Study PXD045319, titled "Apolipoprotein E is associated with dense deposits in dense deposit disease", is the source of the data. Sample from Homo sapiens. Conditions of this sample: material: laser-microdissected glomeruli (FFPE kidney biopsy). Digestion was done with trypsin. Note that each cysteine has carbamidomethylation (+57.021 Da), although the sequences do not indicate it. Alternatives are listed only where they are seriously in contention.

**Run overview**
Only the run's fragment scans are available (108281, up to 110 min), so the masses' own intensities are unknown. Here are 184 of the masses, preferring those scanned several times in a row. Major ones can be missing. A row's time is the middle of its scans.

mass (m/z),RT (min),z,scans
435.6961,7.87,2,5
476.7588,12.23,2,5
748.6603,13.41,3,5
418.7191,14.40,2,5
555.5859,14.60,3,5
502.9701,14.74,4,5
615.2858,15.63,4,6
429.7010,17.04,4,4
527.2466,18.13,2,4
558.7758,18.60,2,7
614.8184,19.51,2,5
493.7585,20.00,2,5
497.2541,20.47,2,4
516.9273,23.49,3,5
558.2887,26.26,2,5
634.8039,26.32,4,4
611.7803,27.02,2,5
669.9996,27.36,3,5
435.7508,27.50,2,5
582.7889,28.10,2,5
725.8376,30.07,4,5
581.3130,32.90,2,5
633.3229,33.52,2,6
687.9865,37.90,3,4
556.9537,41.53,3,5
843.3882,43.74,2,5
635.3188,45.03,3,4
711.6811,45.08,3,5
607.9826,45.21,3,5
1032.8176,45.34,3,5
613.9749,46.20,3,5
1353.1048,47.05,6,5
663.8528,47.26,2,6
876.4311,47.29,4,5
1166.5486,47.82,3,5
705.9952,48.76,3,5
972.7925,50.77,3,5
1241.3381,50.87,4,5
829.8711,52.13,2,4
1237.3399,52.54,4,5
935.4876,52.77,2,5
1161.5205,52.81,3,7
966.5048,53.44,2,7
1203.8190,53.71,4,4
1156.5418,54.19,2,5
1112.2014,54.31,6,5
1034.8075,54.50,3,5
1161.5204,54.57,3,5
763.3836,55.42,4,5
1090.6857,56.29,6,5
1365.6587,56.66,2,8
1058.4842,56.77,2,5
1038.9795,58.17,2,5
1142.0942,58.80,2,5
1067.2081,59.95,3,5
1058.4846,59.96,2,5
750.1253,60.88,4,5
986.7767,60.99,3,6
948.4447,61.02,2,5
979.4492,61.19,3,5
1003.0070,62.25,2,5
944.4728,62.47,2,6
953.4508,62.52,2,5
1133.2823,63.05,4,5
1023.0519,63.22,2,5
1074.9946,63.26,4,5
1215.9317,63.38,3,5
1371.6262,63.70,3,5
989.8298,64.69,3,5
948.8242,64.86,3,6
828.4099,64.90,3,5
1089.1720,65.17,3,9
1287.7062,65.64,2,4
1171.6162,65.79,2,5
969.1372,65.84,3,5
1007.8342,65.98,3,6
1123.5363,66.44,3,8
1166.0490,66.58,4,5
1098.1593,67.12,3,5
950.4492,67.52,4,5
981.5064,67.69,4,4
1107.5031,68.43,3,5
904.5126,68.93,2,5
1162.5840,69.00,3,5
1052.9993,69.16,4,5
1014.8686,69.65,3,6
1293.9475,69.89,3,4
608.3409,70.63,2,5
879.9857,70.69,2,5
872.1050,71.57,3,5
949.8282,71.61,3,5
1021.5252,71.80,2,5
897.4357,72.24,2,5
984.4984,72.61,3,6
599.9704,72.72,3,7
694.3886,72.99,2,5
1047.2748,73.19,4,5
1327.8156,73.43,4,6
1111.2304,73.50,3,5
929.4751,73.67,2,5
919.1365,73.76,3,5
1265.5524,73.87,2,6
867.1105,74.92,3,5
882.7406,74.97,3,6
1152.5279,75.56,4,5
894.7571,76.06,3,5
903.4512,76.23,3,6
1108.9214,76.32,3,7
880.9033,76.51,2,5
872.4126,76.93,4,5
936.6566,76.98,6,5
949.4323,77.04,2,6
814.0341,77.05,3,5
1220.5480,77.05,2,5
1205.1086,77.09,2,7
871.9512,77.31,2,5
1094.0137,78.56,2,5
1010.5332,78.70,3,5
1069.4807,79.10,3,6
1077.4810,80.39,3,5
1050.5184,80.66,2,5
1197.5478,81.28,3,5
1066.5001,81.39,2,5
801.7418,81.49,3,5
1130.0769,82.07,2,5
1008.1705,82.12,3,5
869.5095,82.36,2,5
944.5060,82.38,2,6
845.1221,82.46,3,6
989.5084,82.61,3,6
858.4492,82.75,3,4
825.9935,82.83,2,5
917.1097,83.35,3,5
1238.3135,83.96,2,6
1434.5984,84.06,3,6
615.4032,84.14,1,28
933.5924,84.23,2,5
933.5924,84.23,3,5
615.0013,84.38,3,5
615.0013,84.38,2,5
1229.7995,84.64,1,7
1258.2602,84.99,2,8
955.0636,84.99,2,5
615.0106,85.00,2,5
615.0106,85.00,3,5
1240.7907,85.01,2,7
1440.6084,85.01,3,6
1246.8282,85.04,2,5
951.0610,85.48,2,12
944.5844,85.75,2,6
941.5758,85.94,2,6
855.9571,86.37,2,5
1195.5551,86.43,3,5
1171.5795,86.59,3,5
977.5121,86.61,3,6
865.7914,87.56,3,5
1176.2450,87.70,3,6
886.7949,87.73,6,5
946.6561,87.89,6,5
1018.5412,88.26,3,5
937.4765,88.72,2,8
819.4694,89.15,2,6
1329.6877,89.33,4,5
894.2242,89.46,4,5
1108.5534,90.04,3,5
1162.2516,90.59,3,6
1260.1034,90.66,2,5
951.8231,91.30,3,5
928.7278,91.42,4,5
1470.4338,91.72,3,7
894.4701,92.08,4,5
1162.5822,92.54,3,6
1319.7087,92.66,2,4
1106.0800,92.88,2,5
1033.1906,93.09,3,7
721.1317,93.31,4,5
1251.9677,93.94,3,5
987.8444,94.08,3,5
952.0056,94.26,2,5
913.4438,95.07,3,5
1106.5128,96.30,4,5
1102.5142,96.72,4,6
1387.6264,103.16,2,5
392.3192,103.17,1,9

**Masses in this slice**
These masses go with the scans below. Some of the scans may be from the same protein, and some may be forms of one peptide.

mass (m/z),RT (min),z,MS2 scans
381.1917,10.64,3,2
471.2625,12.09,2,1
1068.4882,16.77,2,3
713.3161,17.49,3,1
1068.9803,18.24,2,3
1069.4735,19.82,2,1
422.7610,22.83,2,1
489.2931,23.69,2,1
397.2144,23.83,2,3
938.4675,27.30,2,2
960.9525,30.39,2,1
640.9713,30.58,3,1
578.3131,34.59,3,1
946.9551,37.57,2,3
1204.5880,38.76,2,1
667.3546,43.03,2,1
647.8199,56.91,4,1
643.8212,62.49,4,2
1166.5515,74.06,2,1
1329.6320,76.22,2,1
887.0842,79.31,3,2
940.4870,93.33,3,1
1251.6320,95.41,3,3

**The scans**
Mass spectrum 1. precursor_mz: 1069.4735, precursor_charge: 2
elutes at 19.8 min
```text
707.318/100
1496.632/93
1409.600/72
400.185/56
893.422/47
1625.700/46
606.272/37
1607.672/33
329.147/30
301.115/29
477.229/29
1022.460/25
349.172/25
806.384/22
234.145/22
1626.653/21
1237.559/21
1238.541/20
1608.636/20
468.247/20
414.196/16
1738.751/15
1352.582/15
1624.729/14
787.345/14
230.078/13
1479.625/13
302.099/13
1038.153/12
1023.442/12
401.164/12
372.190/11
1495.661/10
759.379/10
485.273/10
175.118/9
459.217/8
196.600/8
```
Peptide candidates:
  VDNALQ(deam)SGN(deam)SQESVTEQDSK, probability 55%
  VDNALQ(deam)SGNSQ(deam)ESVTEQDSK, probability 40%
The site of the modification is ambiguous.
Fragment annotation under the best match: 234.145: y(2); 349.172: y(3); 477.229: y(4); 606.272: y(5); 707.318: y(6); 806.384: y(7); 893.422: y(8); 1022.460: y(9); 1237.559: y(11); 1352.582: y(12); 1409.600: y(13); 1496.632: y(14); 1738.751: y(16); 329.147: b(3); 400.185: b(4); 459.217: y(4)-H2O; 1607.672: y(15)-H2O; 1608.636: y(15)-NH3; 372.190: a(4); 230.078: int. DN; 301.115: int. DNA; 414.196: int. DNAL

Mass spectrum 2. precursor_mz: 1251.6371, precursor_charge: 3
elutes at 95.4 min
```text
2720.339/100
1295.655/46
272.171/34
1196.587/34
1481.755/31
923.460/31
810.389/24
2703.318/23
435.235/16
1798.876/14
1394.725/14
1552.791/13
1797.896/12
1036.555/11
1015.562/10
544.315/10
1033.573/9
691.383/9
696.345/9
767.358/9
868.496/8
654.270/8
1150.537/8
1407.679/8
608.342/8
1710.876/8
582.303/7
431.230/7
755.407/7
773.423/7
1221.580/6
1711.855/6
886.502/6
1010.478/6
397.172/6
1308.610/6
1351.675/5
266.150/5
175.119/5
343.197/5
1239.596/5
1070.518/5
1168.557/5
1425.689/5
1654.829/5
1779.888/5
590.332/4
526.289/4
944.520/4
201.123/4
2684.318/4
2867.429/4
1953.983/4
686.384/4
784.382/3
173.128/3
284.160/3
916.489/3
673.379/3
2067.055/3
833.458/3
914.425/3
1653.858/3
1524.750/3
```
Peptide candidates:
  TVAAPSVFIFPPSDEQLK(fo)SGTASVVCLLNNFYPR, probability 90%
Fragment annotation: 175.119: y(1); 272.171: y(2); 435.235: y(3); 582.303: y(4); 696.345: y(5); 810.389: y(6); 1036.555: y(8); 1196.587: y(9); 1295.655: y(10); 1394.725: y(11); 1481.755: y(12); 1552.791: y(13); 1710.876: y(15); 1797.896: y(16); 1953.983: y(17); 2067.055: y(18); 2720.339: y(24); 201.123: b(2); 343.197: b(4); 773.423: b(8); 886.502: b(9); 1033.573: b(10); 1779.888: y(16)-H2O; 2703.318: y(24)-NH3; 1351.675: y(24)-H2O^2; 1425.689: y(25)-NH3^2; 608.342: b(7)-H2O; 755.407: b(8)-H2O; 868.496: b(9)-H2O; 1015.562: b(10)-H2O; 173.128: a(2); 266.150: int. PSV-H2O; 284.160: int. PSV; 397.172: int. PPSD; 431.230: int. PSVF; 544.315: int. PSVFI; 654.270: int. PPSDEQ; 691.383: int. PSVFIF

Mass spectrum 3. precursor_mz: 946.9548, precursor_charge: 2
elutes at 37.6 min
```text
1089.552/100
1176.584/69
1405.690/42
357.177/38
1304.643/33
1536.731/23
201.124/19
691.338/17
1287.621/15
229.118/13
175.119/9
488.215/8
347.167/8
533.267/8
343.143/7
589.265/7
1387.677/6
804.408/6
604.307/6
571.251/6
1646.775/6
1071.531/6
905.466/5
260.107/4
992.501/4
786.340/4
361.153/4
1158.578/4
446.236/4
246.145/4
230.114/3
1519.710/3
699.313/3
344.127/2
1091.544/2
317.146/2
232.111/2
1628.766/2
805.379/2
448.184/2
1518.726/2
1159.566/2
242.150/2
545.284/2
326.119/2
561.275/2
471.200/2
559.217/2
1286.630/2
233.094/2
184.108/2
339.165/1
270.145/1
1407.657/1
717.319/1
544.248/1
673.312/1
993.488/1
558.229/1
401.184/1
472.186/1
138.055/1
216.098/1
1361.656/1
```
Peptide candidates:
  DIQMTQSPSTLSASVGDR, probability 99%
Fragment annotation: 175.119: y(1); 347.167: y(3); 446.236: y(4); 533.267: y(5); 604.307: y(6); 691.338: y(7); 905.466: y(9); 992.501: y(10); 1089.552: y(11); 545.284: y(11)^2; 1176.584: y(12); 1304.643: y(13); 1405.690: y(14); 1536.731: y(15); 229.118: b(2); 357.177: b(3); 488.215: b(4); 589.265: b(5); 717.319: b(6); 1158.578: y(12)-H2O; 1159.566: y(12)-NH3; 1286.630: y(13)-H2O; 1287.621: y(13)-NH3; 1387.677: y(14)-H2O; 1518.726: y(15)-H2O; 1519.710: y(15)-NH3; 1646.775: y(16)-H2O; 339.165: b(3)-H2O; 571.251: b(5)-H2O; 699.313: b(6)-H2O; 786.340: b(7)-H2O; 201.124: a(2); 216.098: int. QS; 230.114: int. TQ; 232.111: int. QM-CO; 233.094: int. MT; 242.150: int. IQ; 260.107: int. QM; 317.146: int. TQS; 343.143: int. QMT-H2O; 361.153: int. QMT; 448.184: int. MTQS

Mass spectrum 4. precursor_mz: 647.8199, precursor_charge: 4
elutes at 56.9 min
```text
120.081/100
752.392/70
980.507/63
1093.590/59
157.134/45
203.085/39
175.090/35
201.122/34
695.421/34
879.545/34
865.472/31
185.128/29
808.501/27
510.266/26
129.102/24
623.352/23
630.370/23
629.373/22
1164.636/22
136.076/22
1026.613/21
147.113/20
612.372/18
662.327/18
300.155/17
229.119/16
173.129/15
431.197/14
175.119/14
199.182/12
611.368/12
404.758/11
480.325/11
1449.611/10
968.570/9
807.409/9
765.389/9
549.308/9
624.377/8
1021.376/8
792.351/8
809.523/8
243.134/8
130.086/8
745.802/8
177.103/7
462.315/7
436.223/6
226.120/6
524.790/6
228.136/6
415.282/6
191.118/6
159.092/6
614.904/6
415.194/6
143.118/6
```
Peptide candidates:
  LADIDKDGM(ox)LDDDEFALANHLIK, probability 90%
Fragment annotation: 147.113: y(1); 624.377: y(5); 695.421: y(6); 808.501: y(7); 404.758: y(7)^2; 879.545: y(8); 1026.613: y(9); 807.409: y(14)^2; 185.128: b(2); 300.155: b(3); 129.102: y(1)-H2O; 130.086: y(1)-NH3; 157.134: a(2); 120.081: imm F
Further peaks fit a co-eluting peptide: MALDIEIATYR [z=2] - 175.119: y(1); 203.085: b(2); 431.197: b(4); 510.266: y(4); 623.352: y(5); 752.392: y(6); 865.472: y(7); 980.507: y(8); 1093.590: y(9)

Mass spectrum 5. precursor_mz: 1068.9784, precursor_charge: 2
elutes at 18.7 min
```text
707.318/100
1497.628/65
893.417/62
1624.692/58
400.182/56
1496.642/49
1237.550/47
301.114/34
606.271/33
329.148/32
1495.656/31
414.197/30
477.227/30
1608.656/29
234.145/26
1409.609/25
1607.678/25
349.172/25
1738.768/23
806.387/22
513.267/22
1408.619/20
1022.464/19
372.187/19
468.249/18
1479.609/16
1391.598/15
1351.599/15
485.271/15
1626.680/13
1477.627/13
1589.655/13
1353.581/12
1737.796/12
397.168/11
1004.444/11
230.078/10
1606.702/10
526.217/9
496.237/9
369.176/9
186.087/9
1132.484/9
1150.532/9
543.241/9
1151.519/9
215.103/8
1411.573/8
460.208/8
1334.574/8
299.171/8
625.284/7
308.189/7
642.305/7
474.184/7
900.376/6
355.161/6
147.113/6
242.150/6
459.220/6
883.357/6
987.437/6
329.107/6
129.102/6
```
Peptide candidates:
  VDNALQ(deam)SGNSQESVTEQDSK, probability 98%
Fragment annotation: 147.113: y(1); 234.145: y(2); 349.172: y(3); 477.227: y(4); 606.271: y(5); 707.318: y(6); 806.387: y(7); 893.417: y(8); 1022.464: y(9); 1150.532: y(10); 1237.550: y(11); 1351.599: y(12); 1408.619: y(13); 1495.656: y(14); 1624.692: y(15); 1737.796: y(16); 215.103: b(2); 329.148: b(3); 400.182: b(4); 513.267: b(5); 642.305: b(6); 987.437: b(10); 129.102: y(1)-H2O; 459.220: y(4)-H2O; 460.208: y(4)-NH3; 1004.444: y(9)-H2O; 1334.574: y(12)-NH3; 1391.598: y(13)-NH3; 1477.627: y(14)-H2O; 1606.702: y(15)-H2O; 1607.678: y(15)-NH3; 496.237: b(5)-NH3; 625.284: b(6)-NH3; 372.187: a(4); 485.271: a(5); 186.087: int. NA; 230.078: int. DN; 299.171: int. NAL; 301.114: int. DNA; 414.197: int. DNAL; 474.184: int. TEQD

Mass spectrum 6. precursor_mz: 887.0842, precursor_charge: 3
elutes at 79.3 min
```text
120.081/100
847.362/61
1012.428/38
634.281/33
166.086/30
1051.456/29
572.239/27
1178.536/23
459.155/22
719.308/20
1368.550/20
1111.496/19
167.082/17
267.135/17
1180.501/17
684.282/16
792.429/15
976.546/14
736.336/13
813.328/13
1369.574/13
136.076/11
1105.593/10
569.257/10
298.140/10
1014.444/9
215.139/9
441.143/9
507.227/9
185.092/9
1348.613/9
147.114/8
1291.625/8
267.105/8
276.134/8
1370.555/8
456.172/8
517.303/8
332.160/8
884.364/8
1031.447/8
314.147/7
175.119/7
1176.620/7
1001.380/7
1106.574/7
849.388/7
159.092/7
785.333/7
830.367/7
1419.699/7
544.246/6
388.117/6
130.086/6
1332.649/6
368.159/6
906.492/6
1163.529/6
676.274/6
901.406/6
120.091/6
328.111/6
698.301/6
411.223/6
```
Peptide candidates:
  DPDAGIDEAQVEQDAQ(deam)ALFQAGELK, probability 95%
Fragment annotation: 147.114: y(1); 517.303: y(5); 792.429: y(7); 976.546: y(9); 1105.593: y(10); 1176.620: y(11); 1419.699: y(13); 328.111: b(3); 456.172: b(5); 569.257: b(6); 684.282: b(7); 813.328: b(8); 884.364: b(9); 1012.428: b(10); 1111.496: b(11); 130.086: y(1)-NH3; 185.092: a(2); 785.333: a(8); 120.081: imm F

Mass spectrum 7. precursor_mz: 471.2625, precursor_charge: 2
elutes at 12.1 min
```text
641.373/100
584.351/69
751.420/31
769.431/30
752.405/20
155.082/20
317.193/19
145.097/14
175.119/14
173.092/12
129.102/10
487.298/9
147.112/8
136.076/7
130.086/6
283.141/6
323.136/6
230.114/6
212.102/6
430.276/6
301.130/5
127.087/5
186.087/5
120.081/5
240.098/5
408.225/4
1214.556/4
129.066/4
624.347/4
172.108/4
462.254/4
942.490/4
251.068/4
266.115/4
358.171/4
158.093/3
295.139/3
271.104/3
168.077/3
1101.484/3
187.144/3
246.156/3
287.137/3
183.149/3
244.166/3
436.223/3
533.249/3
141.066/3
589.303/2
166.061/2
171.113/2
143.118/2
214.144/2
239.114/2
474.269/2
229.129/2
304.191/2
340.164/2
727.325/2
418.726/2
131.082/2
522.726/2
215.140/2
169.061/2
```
Peptide candidates:
  ATQGPGLAAR, probability 99%
Fragment annotation: 175.119: y(1); 246.156: y(2); 317.193: y(3); 430.276: y(4); 487.298: y(5); 584.351: y(6); 641.373: y(7); 769.431: y(8); 173.092: b(2); 358.171: b(4); 158.093: y(1)-NH3; 229.129: y(2)-NH3; 624.347: y(7)-NH3; 752.405: y(8)-NH3; 155.082: b(2)-H2O; 283.141: b(3)-H2O; 340.164: b(4)-H2O; 145.097: a(2); 462.254: parent-H2O^2; 143.118: int. GL-CO; 171.113: int. GL; 186.087: int. QG; 212.102: int. GPG; 230.114: int. TQ; 287.137: int. TQG

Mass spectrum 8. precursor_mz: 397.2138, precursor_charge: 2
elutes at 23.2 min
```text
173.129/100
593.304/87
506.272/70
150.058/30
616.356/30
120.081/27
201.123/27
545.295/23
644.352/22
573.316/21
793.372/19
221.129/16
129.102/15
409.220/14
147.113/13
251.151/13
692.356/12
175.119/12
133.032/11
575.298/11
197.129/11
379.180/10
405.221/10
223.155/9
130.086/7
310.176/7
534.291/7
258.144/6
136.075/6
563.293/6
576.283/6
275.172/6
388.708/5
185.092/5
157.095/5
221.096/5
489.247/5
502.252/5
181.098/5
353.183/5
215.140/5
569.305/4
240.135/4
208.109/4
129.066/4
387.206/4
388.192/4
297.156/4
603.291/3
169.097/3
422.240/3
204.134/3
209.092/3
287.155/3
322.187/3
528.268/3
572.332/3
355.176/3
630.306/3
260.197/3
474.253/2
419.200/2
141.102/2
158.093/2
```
Peptide candidates:
  SLSPSFR, probability 85%
Fragment annotation: 175.119: y(1); 322.187: y(2); 409.220: y(3); 506.272: y(4); 593.304: y(5); 297.156: y(5)^2; 201.123: b(2); 158.093: y(1)-NH3; 489.247: y(4)-NH3; 575.298: y(5)-H2O; 576.283: y(5)-NH3; 173.129: a(2); 157.095: int. SP-CO; 185.092: int. SP; 120.081: imm F

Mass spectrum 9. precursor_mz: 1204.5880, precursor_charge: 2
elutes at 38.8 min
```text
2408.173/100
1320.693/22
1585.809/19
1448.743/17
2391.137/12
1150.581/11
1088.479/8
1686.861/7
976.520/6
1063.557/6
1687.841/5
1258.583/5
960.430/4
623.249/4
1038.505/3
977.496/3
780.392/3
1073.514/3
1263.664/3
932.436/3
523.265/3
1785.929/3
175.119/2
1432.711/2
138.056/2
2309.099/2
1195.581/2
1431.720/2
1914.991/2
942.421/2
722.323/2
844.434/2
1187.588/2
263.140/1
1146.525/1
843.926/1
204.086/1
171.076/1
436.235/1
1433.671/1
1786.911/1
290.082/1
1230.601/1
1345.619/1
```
Peptide candidates:
  VYACEVTHQGLSSPVTK(fo)SFNR, probability 90%
Fragment annotation: 175.119: y(1); 436.235: y(3); 523.265: y(4); 780.392: y(6); 976.520: y(8); 1063.557: y(9); 1150.581: y(10); 1263.664: y(11); 1320.693: y(12); 1448.743: y(13); 1585.809: y(14); 1686.861: y(15); 843.926: y(15)^2; 1785.929: y(16); 1914.991: y(17); 1073.514: y(19)^2; 2309.099: y(20); 263.140: b(2); 623.249: b(5); 722.323: b(6); 960.430: b(8); 1088.479: b(9); 1258.583: b(11); 1345.619: b(12); 1431.720: y(13)-NH3; 1146.525: y(20)-NH3^2; 942.421: b(8)-H2O; 932.436: a(8); 1230.601: a(11); 1195.581: parent-H2O^2; 2408.173: parent; 290.082: int. CE; 844.434: y(15)^2+i; 1432.711: y(13)-NH3+i

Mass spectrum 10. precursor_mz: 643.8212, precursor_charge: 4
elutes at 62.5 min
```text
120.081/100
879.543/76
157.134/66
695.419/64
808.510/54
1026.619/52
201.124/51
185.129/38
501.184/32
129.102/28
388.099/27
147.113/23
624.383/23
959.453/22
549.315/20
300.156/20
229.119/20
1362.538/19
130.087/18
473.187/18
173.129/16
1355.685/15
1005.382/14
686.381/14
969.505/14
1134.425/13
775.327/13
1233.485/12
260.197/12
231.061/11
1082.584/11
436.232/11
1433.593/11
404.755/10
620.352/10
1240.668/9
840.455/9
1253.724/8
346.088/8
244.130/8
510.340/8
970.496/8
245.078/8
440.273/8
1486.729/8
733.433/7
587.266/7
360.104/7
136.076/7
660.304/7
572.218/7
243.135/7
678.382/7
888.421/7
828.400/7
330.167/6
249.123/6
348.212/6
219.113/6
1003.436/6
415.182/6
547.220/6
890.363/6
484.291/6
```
Against scan 4, this peptide measures about 15.99 Da lighter. The peaks in common include scan 4's b(3), y(1), y(5), y(6), y(7), y(7)^2, y(8) and y(9).
Peptide candidates:
  LADIDKDGMLDDDEFALANHLIK, probability 99%
Fragment annotation: 147.113: y(1); 260.197: y(2); 510.340: y(4); 624.383: y(5); 695.419: y(6); 348.212: y(6)^2; 808.510: y(7); 404.755: y(7)^2; 879.543: y(8); 440.273: y(8)^2; 1026.619: y(9); 185.129: b(2); 300.156: b(3); 828.400: b(8); 959.453: b(9); 129.102: y(1)-H2O; 130.087: y(1)-NH3; 157.134: a(2); 201.124: int. DI-CO; 219.113: int. FA; 229.119: int. DI; 231.061: int. DD; 244.130: int. DK; 245.078: int. DE; 346.088: int. DDD; 360.104: int. DDE; 415.182: int. ADID; 436.232: int. LANH; 120.081: imm F

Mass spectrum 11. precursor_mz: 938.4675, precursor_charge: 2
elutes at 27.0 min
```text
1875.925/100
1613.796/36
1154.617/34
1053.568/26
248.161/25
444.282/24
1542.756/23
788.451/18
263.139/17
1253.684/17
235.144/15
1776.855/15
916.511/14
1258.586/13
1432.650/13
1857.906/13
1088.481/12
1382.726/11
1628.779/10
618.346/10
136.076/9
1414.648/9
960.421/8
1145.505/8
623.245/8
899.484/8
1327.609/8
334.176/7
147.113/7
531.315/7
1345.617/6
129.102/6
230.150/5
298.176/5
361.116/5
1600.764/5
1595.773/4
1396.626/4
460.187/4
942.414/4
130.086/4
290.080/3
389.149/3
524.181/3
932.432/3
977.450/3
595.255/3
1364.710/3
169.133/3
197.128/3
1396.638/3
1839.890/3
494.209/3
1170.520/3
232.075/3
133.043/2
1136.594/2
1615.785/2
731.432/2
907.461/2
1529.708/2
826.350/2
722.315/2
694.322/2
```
Relative to scan 9, this peptide measures about 532.24 Da lighter. Shared peaks include scan 9's b(2), b(5), b(6), b(8), b(9), b(11) and b(12). Moved by the same mass: that scan's y(8) to 444.282 (y(4) here), y(9) to 531.315 (y(5) here), y(10) to 618.346 (y(6) here), y(11) to 731.432 (y(7) here), y(12) to 788.451 (y(8) here).
Peptide candidates:
  VYACEVTHQGLSSPVTK, probability 99%
Fragment annotation: 147.113: y(1); 248.161: y(2); 444.282: y(4); 531.315: y(5); 618.346: y(6); 731.432: y(7); 788.451: y(8); 916.511: y(9); 1053.568: y(10); 1154.617: y(11); 1253.684: y(12); 1382.726: y(13); 1542.756: y(14); 1613.796: y(15); 1776.855: y(16); 263.139: b(2); 334.176: b(3); 494.209: b(4); 623.245: b(5); 722.315: b(6); 960.421: b(8); 1088.481: b(9); 1145.505: b(10); 1258.586: b(11); 1345.617: b(12); 1432.650: b(13); 1529.708: b(14); 1628.779: b(15); 129.102: y(1)-H2O; 130.086: y(1)-NH3; 230.150: y(2)-H2O; 899.484: y(9)-NH3; 1364.710: y(13)-H2O; 1595.773: y(15)-H2O; 942.414: b(8)-H2O; 1327.609: b(12)-H2O; 1414.648: b(13)-H2O; 235.144: a(2); 595.255: a(5); 694.322: a(6); 932.432: a(8); 1875.925: parent; 169.133: int. PV-CO; 197.128: int. PV; 232.075: int. AC; 290.080: int. CE; 298.176: int. PVT; 361.116: int. ACE; 389.149: int. CEV; 460.187: int. ACEV; 524.181: int. YACE; 133.043: imm C(cam); 136.076: imm Y

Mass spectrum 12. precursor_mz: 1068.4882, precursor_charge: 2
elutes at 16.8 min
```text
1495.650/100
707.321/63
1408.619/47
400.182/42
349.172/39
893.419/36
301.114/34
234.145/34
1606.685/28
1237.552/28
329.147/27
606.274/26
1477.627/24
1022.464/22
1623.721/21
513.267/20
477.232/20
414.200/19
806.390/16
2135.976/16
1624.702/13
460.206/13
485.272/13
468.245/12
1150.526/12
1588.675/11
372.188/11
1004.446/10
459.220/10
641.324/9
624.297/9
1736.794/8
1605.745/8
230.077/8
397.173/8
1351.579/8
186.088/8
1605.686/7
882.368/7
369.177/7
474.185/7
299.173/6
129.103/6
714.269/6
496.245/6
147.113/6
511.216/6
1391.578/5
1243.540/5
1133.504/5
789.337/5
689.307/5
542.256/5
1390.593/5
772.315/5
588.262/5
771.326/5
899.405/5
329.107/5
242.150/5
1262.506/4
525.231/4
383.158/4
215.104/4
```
Relative to scan 5, the neutral mass is about 0.98 Da lighter. Shared peaks include that scan's y(6), y(7), y(8), y(9), y(10), y(11), y(13) and y(14). Shifted by that mass: that scan's b(6) to 641.324, y(15) to 1623.721, y(16) to 1736.794.
Peptide candidates:
  VDNALQSGNSQESVTEQDSK, probability 99%
Fragment annotation: 147.113: y(1); 234.145: y(2); 349.172: y(3); 477.232: y(4); 606.274: y(5); 707.321: y(6); 806.390: y(7); 893.419: y(8); 1022.464: y(9); 1150.526: y(10); 1237.552: y(11); 1408.619: y(13); 1495.650: y(14); 1623.721: y(15); 1736.794: y(16); 215.104: b(2); 329.147: b(3); 400.182: b(4); 513.267: b(5); 641.324: b(6); 129.103: y(1)-H2O; 459.220: y(4)-H2O; 460.206: y(4)-NH3; 588.262: y(5)-H2O; 689.307: y(6)-H2O; 1004.446: y(9)-H2O; 1133.504: y(10)-NH3; 1477.627: y(14)-H2O; 1605.686: y(15)-H2O; 1606.685: y(15)-NH3; 383.158: b(4)-NH3; 496.245: b(5)-NH3; 624.297: b(6)-NH3; 372.188: a(4); 485.272: a(5); 2135.976: parent; 186.088: int. NA; 230.077: int. DN; 242.150: int. LQ; 299.173: int. NAL; 301.114: int. DNA; 414.200: int. DNAL; 474.185: int. TEQD

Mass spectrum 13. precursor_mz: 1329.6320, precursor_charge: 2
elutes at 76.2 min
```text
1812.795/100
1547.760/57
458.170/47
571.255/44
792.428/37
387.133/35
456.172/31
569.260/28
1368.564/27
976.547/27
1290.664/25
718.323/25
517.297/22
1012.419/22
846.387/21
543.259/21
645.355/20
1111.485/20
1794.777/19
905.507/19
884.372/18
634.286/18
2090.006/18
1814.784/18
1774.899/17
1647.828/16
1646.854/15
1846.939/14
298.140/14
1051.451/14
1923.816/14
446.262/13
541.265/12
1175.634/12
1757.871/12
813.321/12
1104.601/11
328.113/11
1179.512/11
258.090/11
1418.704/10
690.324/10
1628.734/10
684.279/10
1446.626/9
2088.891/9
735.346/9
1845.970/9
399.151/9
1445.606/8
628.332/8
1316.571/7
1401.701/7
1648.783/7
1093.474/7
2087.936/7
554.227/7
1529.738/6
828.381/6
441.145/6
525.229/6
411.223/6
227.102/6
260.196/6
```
Compared with scan 6, the neutral mass is about 0.98 Da lighter. The peaks in common include that scan's b(7), b(8), b(9), b(10), b(11), y(5), y(7) and y(9). Moved by the same mass: scan 6's y(10) to 1104.601, y(11) to 1175.634, y(13) to 1418.704.
Peptide candidates:
  DPDAGIDEAQVEQDAQALFQAGELK, probability 99%
Fragment annotation: 260.196: y(2); 446.262: y(4); 517.297: y(5); 645.355: y(6); 792.428: y(7); 905.507: y(8); 976.547: y(9); 1104.601: y(10); 1175.634: y(11); 1290.664: y(12); 1418.704: y(13); 1547.760: y(14); 1646.854: y(15); 1774.899: y(16); 2090.006: y(19); 328.113: b(3); 399.151: b(4); 456.172: b(5); 569.260: b(6); 684.279: b(7); 813.321: b(8); 884.372: b(9); 1012.419: b(10); 1111.485: b(11); 628.332: y(6)-NH3; 1401.701: y(13)-NH3; 1529.738: y(14)-H2O; 1757.871: y(16)-NH3; 1093.474: b(11)-H2O; 541.265: a(6)

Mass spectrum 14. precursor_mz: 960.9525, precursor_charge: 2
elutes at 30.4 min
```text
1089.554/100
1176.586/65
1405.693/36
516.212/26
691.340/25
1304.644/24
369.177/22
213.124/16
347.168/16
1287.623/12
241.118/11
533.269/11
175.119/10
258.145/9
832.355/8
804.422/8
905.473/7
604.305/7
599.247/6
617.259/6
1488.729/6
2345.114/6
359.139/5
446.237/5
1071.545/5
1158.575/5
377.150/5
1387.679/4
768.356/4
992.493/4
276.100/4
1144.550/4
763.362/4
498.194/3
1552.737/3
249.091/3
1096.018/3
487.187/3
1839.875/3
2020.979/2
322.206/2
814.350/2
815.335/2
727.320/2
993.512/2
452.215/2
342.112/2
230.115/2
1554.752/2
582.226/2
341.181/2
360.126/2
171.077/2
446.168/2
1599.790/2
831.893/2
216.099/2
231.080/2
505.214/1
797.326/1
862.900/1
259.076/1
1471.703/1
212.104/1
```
Relative to scan 3, the neutral mass is about 28.00 Da heavier. Recurring here: that scan's y(6), y(7), y(9), y(10), y(11), y(12), y(13) and y(14). Shifted by that mass: that scan's b(4) to 516.212, b(5) to 617.259.
Peptide candidates:
  (fo)-DIQMTQSPSTLSASVGDR, probability 80%
Fragment annotation: 175.119: y(1); 347.168: y(3); 446.237: y(4); 533.269: y(5); 604.305: y(6); 691.340: y(7); 804.422: y(8); 905.473: y(9); 992.493: y(10); 1089.554: y(11); 1176.586: y(12); 1304.644: y(13); 1405.693: y(14); 516.212: b(4); 617.259: b(5); 832.355: b(7); 1071.545: y(11)-H2O; 1158.575: y(12)-H2O; 1287.623: y(13)-NH3; 1387.679: y(14)-H2O; 599.247: b(5)-H2O; 212.104: int. TQ-H2O; 216.099: int. QS; 230.115: int. TQ; 258.145: int. ASV

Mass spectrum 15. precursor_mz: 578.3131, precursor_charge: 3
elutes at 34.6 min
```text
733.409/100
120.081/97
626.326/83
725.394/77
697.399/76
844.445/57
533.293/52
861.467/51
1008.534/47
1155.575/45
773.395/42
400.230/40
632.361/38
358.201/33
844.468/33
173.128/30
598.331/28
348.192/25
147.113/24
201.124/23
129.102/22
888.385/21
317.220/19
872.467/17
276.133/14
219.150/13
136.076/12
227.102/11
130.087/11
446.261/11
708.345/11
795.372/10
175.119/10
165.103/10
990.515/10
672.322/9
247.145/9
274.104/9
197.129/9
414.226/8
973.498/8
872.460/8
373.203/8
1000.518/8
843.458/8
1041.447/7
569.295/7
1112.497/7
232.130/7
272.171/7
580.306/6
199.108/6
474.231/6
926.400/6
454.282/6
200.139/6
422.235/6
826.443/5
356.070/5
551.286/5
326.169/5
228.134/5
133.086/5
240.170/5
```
Peptide candidates:
  RKDPEVFQTVSEGLK, probability 99%
Fragment annotation: 147.113: y(1); 317.220: y(3); 446.261: y(4); 533.293: y(5); 632.361: y(6); 733.409: y(7); 861.467: y(8); 1008.534: y(9); 400.230: b(3); 626.326: b(5); 725.394: b(6); 872.460: b(7); 1000.518: b(8); 551.286: b(9)^2; 129.102: y(1)-H2O; 130.087: y(1)-NH3; 358.201: y(7)-H2O^2; 843.458: y(8)-H2O; 844.445: y(8)-NH3; 422.235: y(8)-H2O^2; 598.331: a(5); 697.399: a(6); 844.468: a(7); 173.128: int. TV-CO; 199.108: int. PE-CO; 201.124: int. TV; 219.150: int. VF-CO; 227.102: int. PE; 247.145: int. VF; 274.104: int. SEG; 276.133: int. FQ; 326.169: int. PEV; 120.081: imm F

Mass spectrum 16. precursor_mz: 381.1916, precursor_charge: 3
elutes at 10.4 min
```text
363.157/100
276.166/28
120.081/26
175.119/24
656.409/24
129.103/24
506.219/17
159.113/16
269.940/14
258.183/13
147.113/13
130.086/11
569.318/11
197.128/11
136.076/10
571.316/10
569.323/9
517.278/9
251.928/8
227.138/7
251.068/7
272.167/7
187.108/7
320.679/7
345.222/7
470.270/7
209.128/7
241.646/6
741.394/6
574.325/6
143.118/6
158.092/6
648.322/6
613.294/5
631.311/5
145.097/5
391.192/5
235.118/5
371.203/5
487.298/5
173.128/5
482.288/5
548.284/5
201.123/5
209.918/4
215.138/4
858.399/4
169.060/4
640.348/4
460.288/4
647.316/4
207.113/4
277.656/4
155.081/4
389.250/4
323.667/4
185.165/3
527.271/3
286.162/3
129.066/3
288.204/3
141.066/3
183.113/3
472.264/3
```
Peptide candidates:
  EGDVTASHGLR, probability 90%
Fragment annotation: 175.119: y(1); 288.204: y(2); 345.222: y(3); 482.288: y(4); 241.646: y(4)^2; 569.318: y(5); 640.348: y(6); 320.679: y(6)^2; 741.394: y(7); 371.203: y(7)^2; 158.092: y(1)-NH3; 169.060: b(2)-H2O

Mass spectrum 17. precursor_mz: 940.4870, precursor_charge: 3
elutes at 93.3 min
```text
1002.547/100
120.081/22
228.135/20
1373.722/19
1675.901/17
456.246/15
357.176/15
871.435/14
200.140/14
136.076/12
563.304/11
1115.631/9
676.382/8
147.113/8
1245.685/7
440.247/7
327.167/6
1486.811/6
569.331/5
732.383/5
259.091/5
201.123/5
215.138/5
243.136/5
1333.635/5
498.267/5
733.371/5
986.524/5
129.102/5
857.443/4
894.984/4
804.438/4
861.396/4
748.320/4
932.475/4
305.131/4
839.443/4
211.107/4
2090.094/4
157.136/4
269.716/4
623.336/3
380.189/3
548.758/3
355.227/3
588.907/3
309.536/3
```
Peptide candidates:
  NLEVLNFFNNQIEELPTQISSLQ(deam)K, probability 95%
Fragment annotation: 147.113: y(1); 563.304: y(5); 676.382: y(6); 804.438: y(7); 1002.547: y(9); 1115.631: y(10); 1373.722: y(12); 1486.811: y(13); 228.135: b(2); 357.176: b(3); 456.246: b(4); 569.331: b(5); 1333.635: b(11); 129.102: y(1)-H2O; 211.107: b(2)-NH3; 200.140: a(2); 201.123: int. IS; 215.138: int. LE-CO; 243.136: int. LE; 259.091: int. EE; 327.167: int. PTQ; 120.081: imm F

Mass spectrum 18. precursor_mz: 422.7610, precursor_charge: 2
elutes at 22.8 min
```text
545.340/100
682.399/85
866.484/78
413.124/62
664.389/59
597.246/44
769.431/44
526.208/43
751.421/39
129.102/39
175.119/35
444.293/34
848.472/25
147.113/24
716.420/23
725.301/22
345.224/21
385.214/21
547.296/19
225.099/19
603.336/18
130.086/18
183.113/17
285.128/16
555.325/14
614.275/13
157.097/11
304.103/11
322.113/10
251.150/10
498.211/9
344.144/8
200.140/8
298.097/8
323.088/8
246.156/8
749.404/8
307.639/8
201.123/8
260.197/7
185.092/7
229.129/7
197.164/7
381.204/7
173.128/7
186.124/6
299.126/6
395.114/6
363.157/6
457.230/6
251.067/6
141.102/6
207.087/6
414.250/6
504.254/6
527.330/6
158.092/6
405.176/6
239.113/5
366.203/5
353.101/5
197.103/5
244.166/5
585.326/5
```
Peptide candidates:
  KLN(deam)DLIK, probability 55%
Fragment annotation: 147.113: y(1); 260.197: y(2); 603.336: y(5); 716.420: y(6); 585.326: b(5); 129.102: y(1)-H2O; 130.086: y(1)-NH3; 414.250: parent-NH3^2

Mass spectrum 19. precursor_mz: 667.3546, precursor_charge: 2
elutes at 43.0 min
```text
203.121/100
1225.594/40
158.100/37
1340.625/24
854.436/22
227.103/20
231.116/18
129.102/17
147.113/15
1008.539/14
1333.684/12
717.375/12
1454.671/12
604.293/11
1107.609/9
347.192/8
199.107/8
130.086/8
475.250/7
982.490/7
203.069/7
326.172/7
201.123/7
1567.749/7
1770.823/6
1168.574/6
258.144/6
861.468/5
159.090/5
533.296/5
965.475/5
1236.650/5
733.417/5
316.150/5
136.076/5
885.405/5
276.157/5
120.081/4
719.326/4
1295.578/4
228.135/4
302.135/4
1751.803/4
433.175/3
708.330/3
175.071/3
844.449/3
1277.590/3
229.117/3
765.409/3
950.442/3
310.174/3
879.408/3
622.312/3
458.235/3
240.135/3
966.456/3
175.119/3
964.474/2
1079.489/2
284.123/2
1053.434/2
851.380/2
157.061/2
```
Against scan 15, the neutral mass is about 399.22 Da lighter. The peaks in common include scan 15's y(1), y(5), y(7), y(8) and y(9). Moved by the same mass: scan 15's b(5) to 227.103 (b(2) here), b(6) to 326.172 (b(3) here).
Peptide candidates:
  PEVFQTVSEGLK, probability 99%
Fragment annotation: 147.113: y(1); 533.296: y(5); 733.417: y(7); 861.468: y(8); 1008.539: y(9); 1107.609: y(10); 1236.650: y(11); 227.103: b(2); 326.172: b(3); 129.102: y(1)-H2O; 130.086: y(1)-NH3; 844.449: y(8)-NH3; 199.107: a(2); 120.081: imm F

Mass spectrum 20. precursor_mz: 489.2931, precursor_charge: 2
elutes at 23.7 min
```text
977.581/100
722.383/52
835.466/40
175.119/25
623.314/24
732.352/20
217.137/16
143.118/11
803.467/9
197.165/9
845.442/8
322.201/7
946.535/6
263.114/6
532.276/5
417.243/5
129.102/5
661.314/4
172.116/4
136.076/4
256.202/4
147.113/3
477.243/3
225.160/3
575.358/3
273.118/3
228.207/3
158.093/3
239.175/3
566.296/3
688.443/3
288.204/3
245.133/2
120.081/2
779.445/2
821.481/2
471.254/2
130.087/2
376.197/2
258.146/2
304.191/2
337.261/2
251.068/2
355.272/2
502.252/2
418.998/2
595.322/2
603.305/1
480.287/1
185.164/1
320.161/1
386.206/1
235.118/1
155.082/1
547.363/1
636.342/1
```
Peptide candidates:
  LLKGYDIR, probability 95%
Fragment annotation: 175.119: y(1); 288.204: y(2); 566.296: y(4); 623.314: y(5); 355.272: b(3); 575.358: b(5); 803.467: b(7); 158.093: y(1)-NH3; 386.206: y(3)-NH3; 337.261: b(3)-H2O; 547.363: a(5); 480.287: parent-H2O^2; 977.581: parent; 136.076: imm Y
Further peaks fit a co-eluting peptide: MLAEDELR [z=2] - 245.133: b(2); 532.276: y(4); 661.314: y(5); 732.352: y(6); 845.442: y(7)

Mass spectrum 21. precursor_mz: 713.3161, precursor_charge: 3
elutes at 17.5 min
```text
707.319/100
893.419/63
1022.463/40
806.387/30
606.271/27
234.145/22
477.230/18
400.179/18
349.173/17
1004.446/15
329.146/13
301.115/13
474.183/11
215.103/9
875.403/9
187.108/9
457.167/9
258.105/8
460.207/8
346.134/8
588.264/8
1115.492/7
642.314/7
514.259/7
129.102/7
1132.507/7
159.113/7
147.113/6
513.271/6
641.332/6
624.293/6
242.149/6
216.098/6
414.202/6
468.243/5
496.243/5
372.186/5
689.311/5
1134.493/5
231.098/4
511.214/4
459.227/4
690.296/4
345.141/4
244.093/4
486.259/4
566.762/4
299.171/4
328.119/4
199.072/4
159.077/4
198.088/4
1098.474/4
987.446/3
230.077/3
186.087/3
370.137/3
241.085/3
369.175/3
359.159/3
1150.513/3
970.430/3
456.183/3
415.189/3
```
Relative to scan 5, this peptide measures about 0.98 Da heavier. The peaks in common include that scan's y(3), y(4), y(5), y(6), y(7), y(8), y(9) and y(10).
Peptide candidates:
  VDNALQ(deam)SGN(deam)SQESVTEQDSK, probability 75%
  VDNALQSGN(deam)SQESVTEQDSK with an M+1 precursor, probability 5%
The extra dalton could be deamidation or an isotope peak.
Fragment annotation under the best match: 147.113: y(1); 234.145: y(2); 349.173: y(3); 477.230: y(4); 606.271: y(5); 707.319: y(6); 806.387: y(7); 893.419: y(8); 1022.463: y(9); 1150.513: y(10); 215.103: b(2); 329.146: b(3); 400.179: b(4); 513.271: b(5); 642.314: b(6); 129.102: y(1)-H2O; 460.207: y(4)-NH3; 588.264: y(5)-H2O; 689.311: y(6)-H2O; 690.296: y(6)-NH3; 875.403: y(8)-H2O; 1004.446: y(9)-H2O; 1132.507: y(10)-H2O; 566.762: y(10)-H2O^2; 496.243: b(5)-NH3; 624.293: b(6)-H2O; 1098.474: b(11)-H2O; 187.108: a(2); 372.186: a(4); 186.087: int. NA; 198.088: int. SQ-H2O; 216.098: int. SQ; 230.077: int. DN; 231.098: int. TE; 244.093: int. QD; 299.171: int. NAL; 301.115: int. DNA; 345.141: int. SQE; 474.183: int. TEQD

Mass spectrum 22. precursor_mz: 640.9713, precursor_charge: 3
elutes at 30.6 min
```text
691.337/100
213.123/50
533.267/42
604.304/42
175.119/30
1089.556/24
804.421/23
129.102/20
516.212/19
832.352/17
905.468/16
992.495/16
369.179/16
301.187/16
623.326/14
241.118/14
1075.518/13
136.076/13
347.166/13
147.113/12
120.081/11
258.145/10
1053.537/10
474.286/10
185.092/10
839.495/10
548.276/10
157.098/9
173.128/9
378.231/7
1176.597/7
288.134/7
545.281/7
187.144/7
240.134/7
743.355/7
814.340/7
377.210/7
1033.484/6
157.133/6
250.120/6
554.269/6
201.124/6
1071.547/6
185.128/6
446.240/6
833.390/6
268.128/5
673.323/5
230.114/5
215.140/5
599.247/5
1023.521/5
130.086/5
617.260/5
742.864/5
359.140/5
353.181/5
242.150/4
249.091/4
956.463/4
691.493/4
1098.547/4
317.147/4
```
Compared with scan 3, the neutral mass is about 28.00 Da heavier. Shared peaks include that scan's y(4), y(5), y(6), y(7), y(9), y(10), y(11) and y(11)^2. Moved by the same mass: that scan's b(4) to 516.212, b(5) to 617.260.
Peptide candidates:
  (fo)-DIQMTQSPSTLSASVGDR, probability 75%
Fragment annotation: 175.119: y(1); 347.166: y(3); 446.240: y(4); 533.267: y(5); 604.304: y(6); 691.337: y(7); 804.421: y(8); 905.468: y(9); 992.495: y(10); 1089.556: y(11); 545.281: y(11)^2; 516.212: b(4); 617.260: b(5); 832.352: b(7); 673.323: y(7)-H2O; 1071.547: y(11)-H2O; 599.247: b(5)-H2O; 814.340: b(7)-H2O; 129.102: int. VG-CO; 157.098: int. VG; 173.128: int. LS-CO; 185.092: int. SP; 187.144: int. TL-CO; 201.124: int. LS; 215.140: int. TL; 230.114: int. TQ; 240.134: int. ASV-H2O; 242.150: int. IQ; 258.145: int. ASV; 317.147: int. TQS

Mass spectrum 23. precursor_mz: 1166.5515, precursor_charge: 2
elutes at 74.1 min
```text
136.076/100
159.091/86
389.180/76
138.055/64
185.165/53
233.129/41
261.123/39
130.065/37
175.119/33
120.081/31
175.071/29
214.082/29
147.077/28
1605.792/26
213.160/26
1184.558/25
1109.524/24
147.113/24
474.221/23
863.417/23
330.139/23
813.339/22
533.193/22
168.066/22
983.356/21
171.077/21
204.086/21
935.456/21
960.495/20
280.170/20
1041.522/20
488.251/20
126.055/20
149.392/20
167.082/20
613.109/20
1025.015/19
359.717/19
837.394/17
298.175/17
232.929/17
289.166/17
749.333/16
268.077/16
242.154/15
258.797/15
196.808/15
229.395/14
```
Peptide candidates: not identified

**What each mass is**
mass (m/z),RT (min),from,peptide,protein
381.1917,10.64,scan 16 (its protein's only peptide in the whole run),EGDVTASHGLR,FRY (rests on one peptide)
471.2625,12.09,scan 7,ATQGPGLAAR,LEMD2
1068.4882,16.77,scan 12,VDNALQSGNSQESVTEQDSK,Immunoglobulin kappa light chain (P0DOX7) (or a close relative)
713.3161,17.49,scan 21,VDNALQ(deam)SGN(deam)SQESVTEQDSK (uncertain),Immunoglobulin kappa light chain (P0DOX7) (or a close relative)
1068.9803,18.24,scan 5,VDNALQ(deam)SGNSQESVTEQDSK,Immunoglobulin kappa light chain (P0DOX7) (or a close relative)
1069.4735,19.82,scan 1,VDNALQ(deam)SGN(deam)SQESVTEQDSK (site uncertain),Immunoglobulin kappa light chain (P0DOX7) (or a close relative)
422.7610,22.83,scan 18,KLN(deam)DLIK (uncertain),"EHD3 (or a close relative), if the peptide is right"
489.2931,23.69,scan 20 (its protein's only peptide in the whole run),LLKGYDIR,GABRB1 (or a close relative) (rests on one peptide)
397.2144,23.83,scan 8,SLSPSFR,CD5L (or a close relative)
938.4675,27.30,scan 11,VYACEVTHQGLSSPVTK,Immunoglobulin kappa light chain (P0DOX7) (or a close relative)
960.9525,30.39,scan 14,(fo)-DIQMTQSPSTLSASVGDR (uncertain),"Immunoglobulin kappa light chain (P0DOX7) (or a close relative), if the peptide is right"
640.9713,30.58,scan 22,(fo)-DIQMTQSPSTLSASVGDR (uncertain),"Immunoglobulin kappa light chain (P0DOX7) (or a close relative), if the peptide is right"
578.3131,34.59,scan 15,RKDPEVFQTVSEGLK,EHD3
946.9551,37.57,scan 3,DIQMTQSPSTLSASVGDR,Immunoglobulin kappa light chain (P0DOX7) (or a close relative)
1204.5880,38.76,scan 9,VYACEVTHQGLSSPVTK(fo)SFNR,Immunoglobulin kappa light chain (P0DOX7) (or a close relative)
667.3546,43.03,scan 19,PEVFQTVSEGLK,EHD3
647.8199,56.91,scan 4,LADIDKDGM(ox)LDDDEFALANHLIK,EHD3
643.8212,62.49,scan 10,LADIDKDGMLDDDEFALANHLIK,EHD3
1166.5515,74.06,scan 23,unassigned,-
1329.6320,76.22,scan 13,DPDAGIDEAQVEQDAQALFQAGELK,ANXA5
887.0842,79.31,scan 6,DPDAGIDEAQVEQDAQ(deam)ALFQAGELK,ANXA5
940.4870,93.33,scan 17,NLEVLNFFNNQIEELPTQISSLQ(deam)K,RSU1
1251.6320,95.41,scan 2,TVAAPSVFIFPPSDEQLK(fo)SGTASVVCLLNNFYPR,Immunoglobulin kappa light chain (P0DOX7) (or a close relative)

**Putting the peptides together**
- Scans 1, 2, 3, 5, 9, 11, 12 and 21: 5 peptides of Immunoglobulin kappa light chain (P0DOX7). These scans cover residues 1-18, 109-142, 150-169 and 191-211 of its 214 residues. Each could also come from a close relative. Scans 14 and 22 may belong here too.
- Scans 4, 10, 15 and 19: 3 peptides of EH domain-containing protein 3 (EHD3, Q9NZN3). These scans cover residues 12-26 and 487-509 of its 535 residues. Scan 18 may belong here too.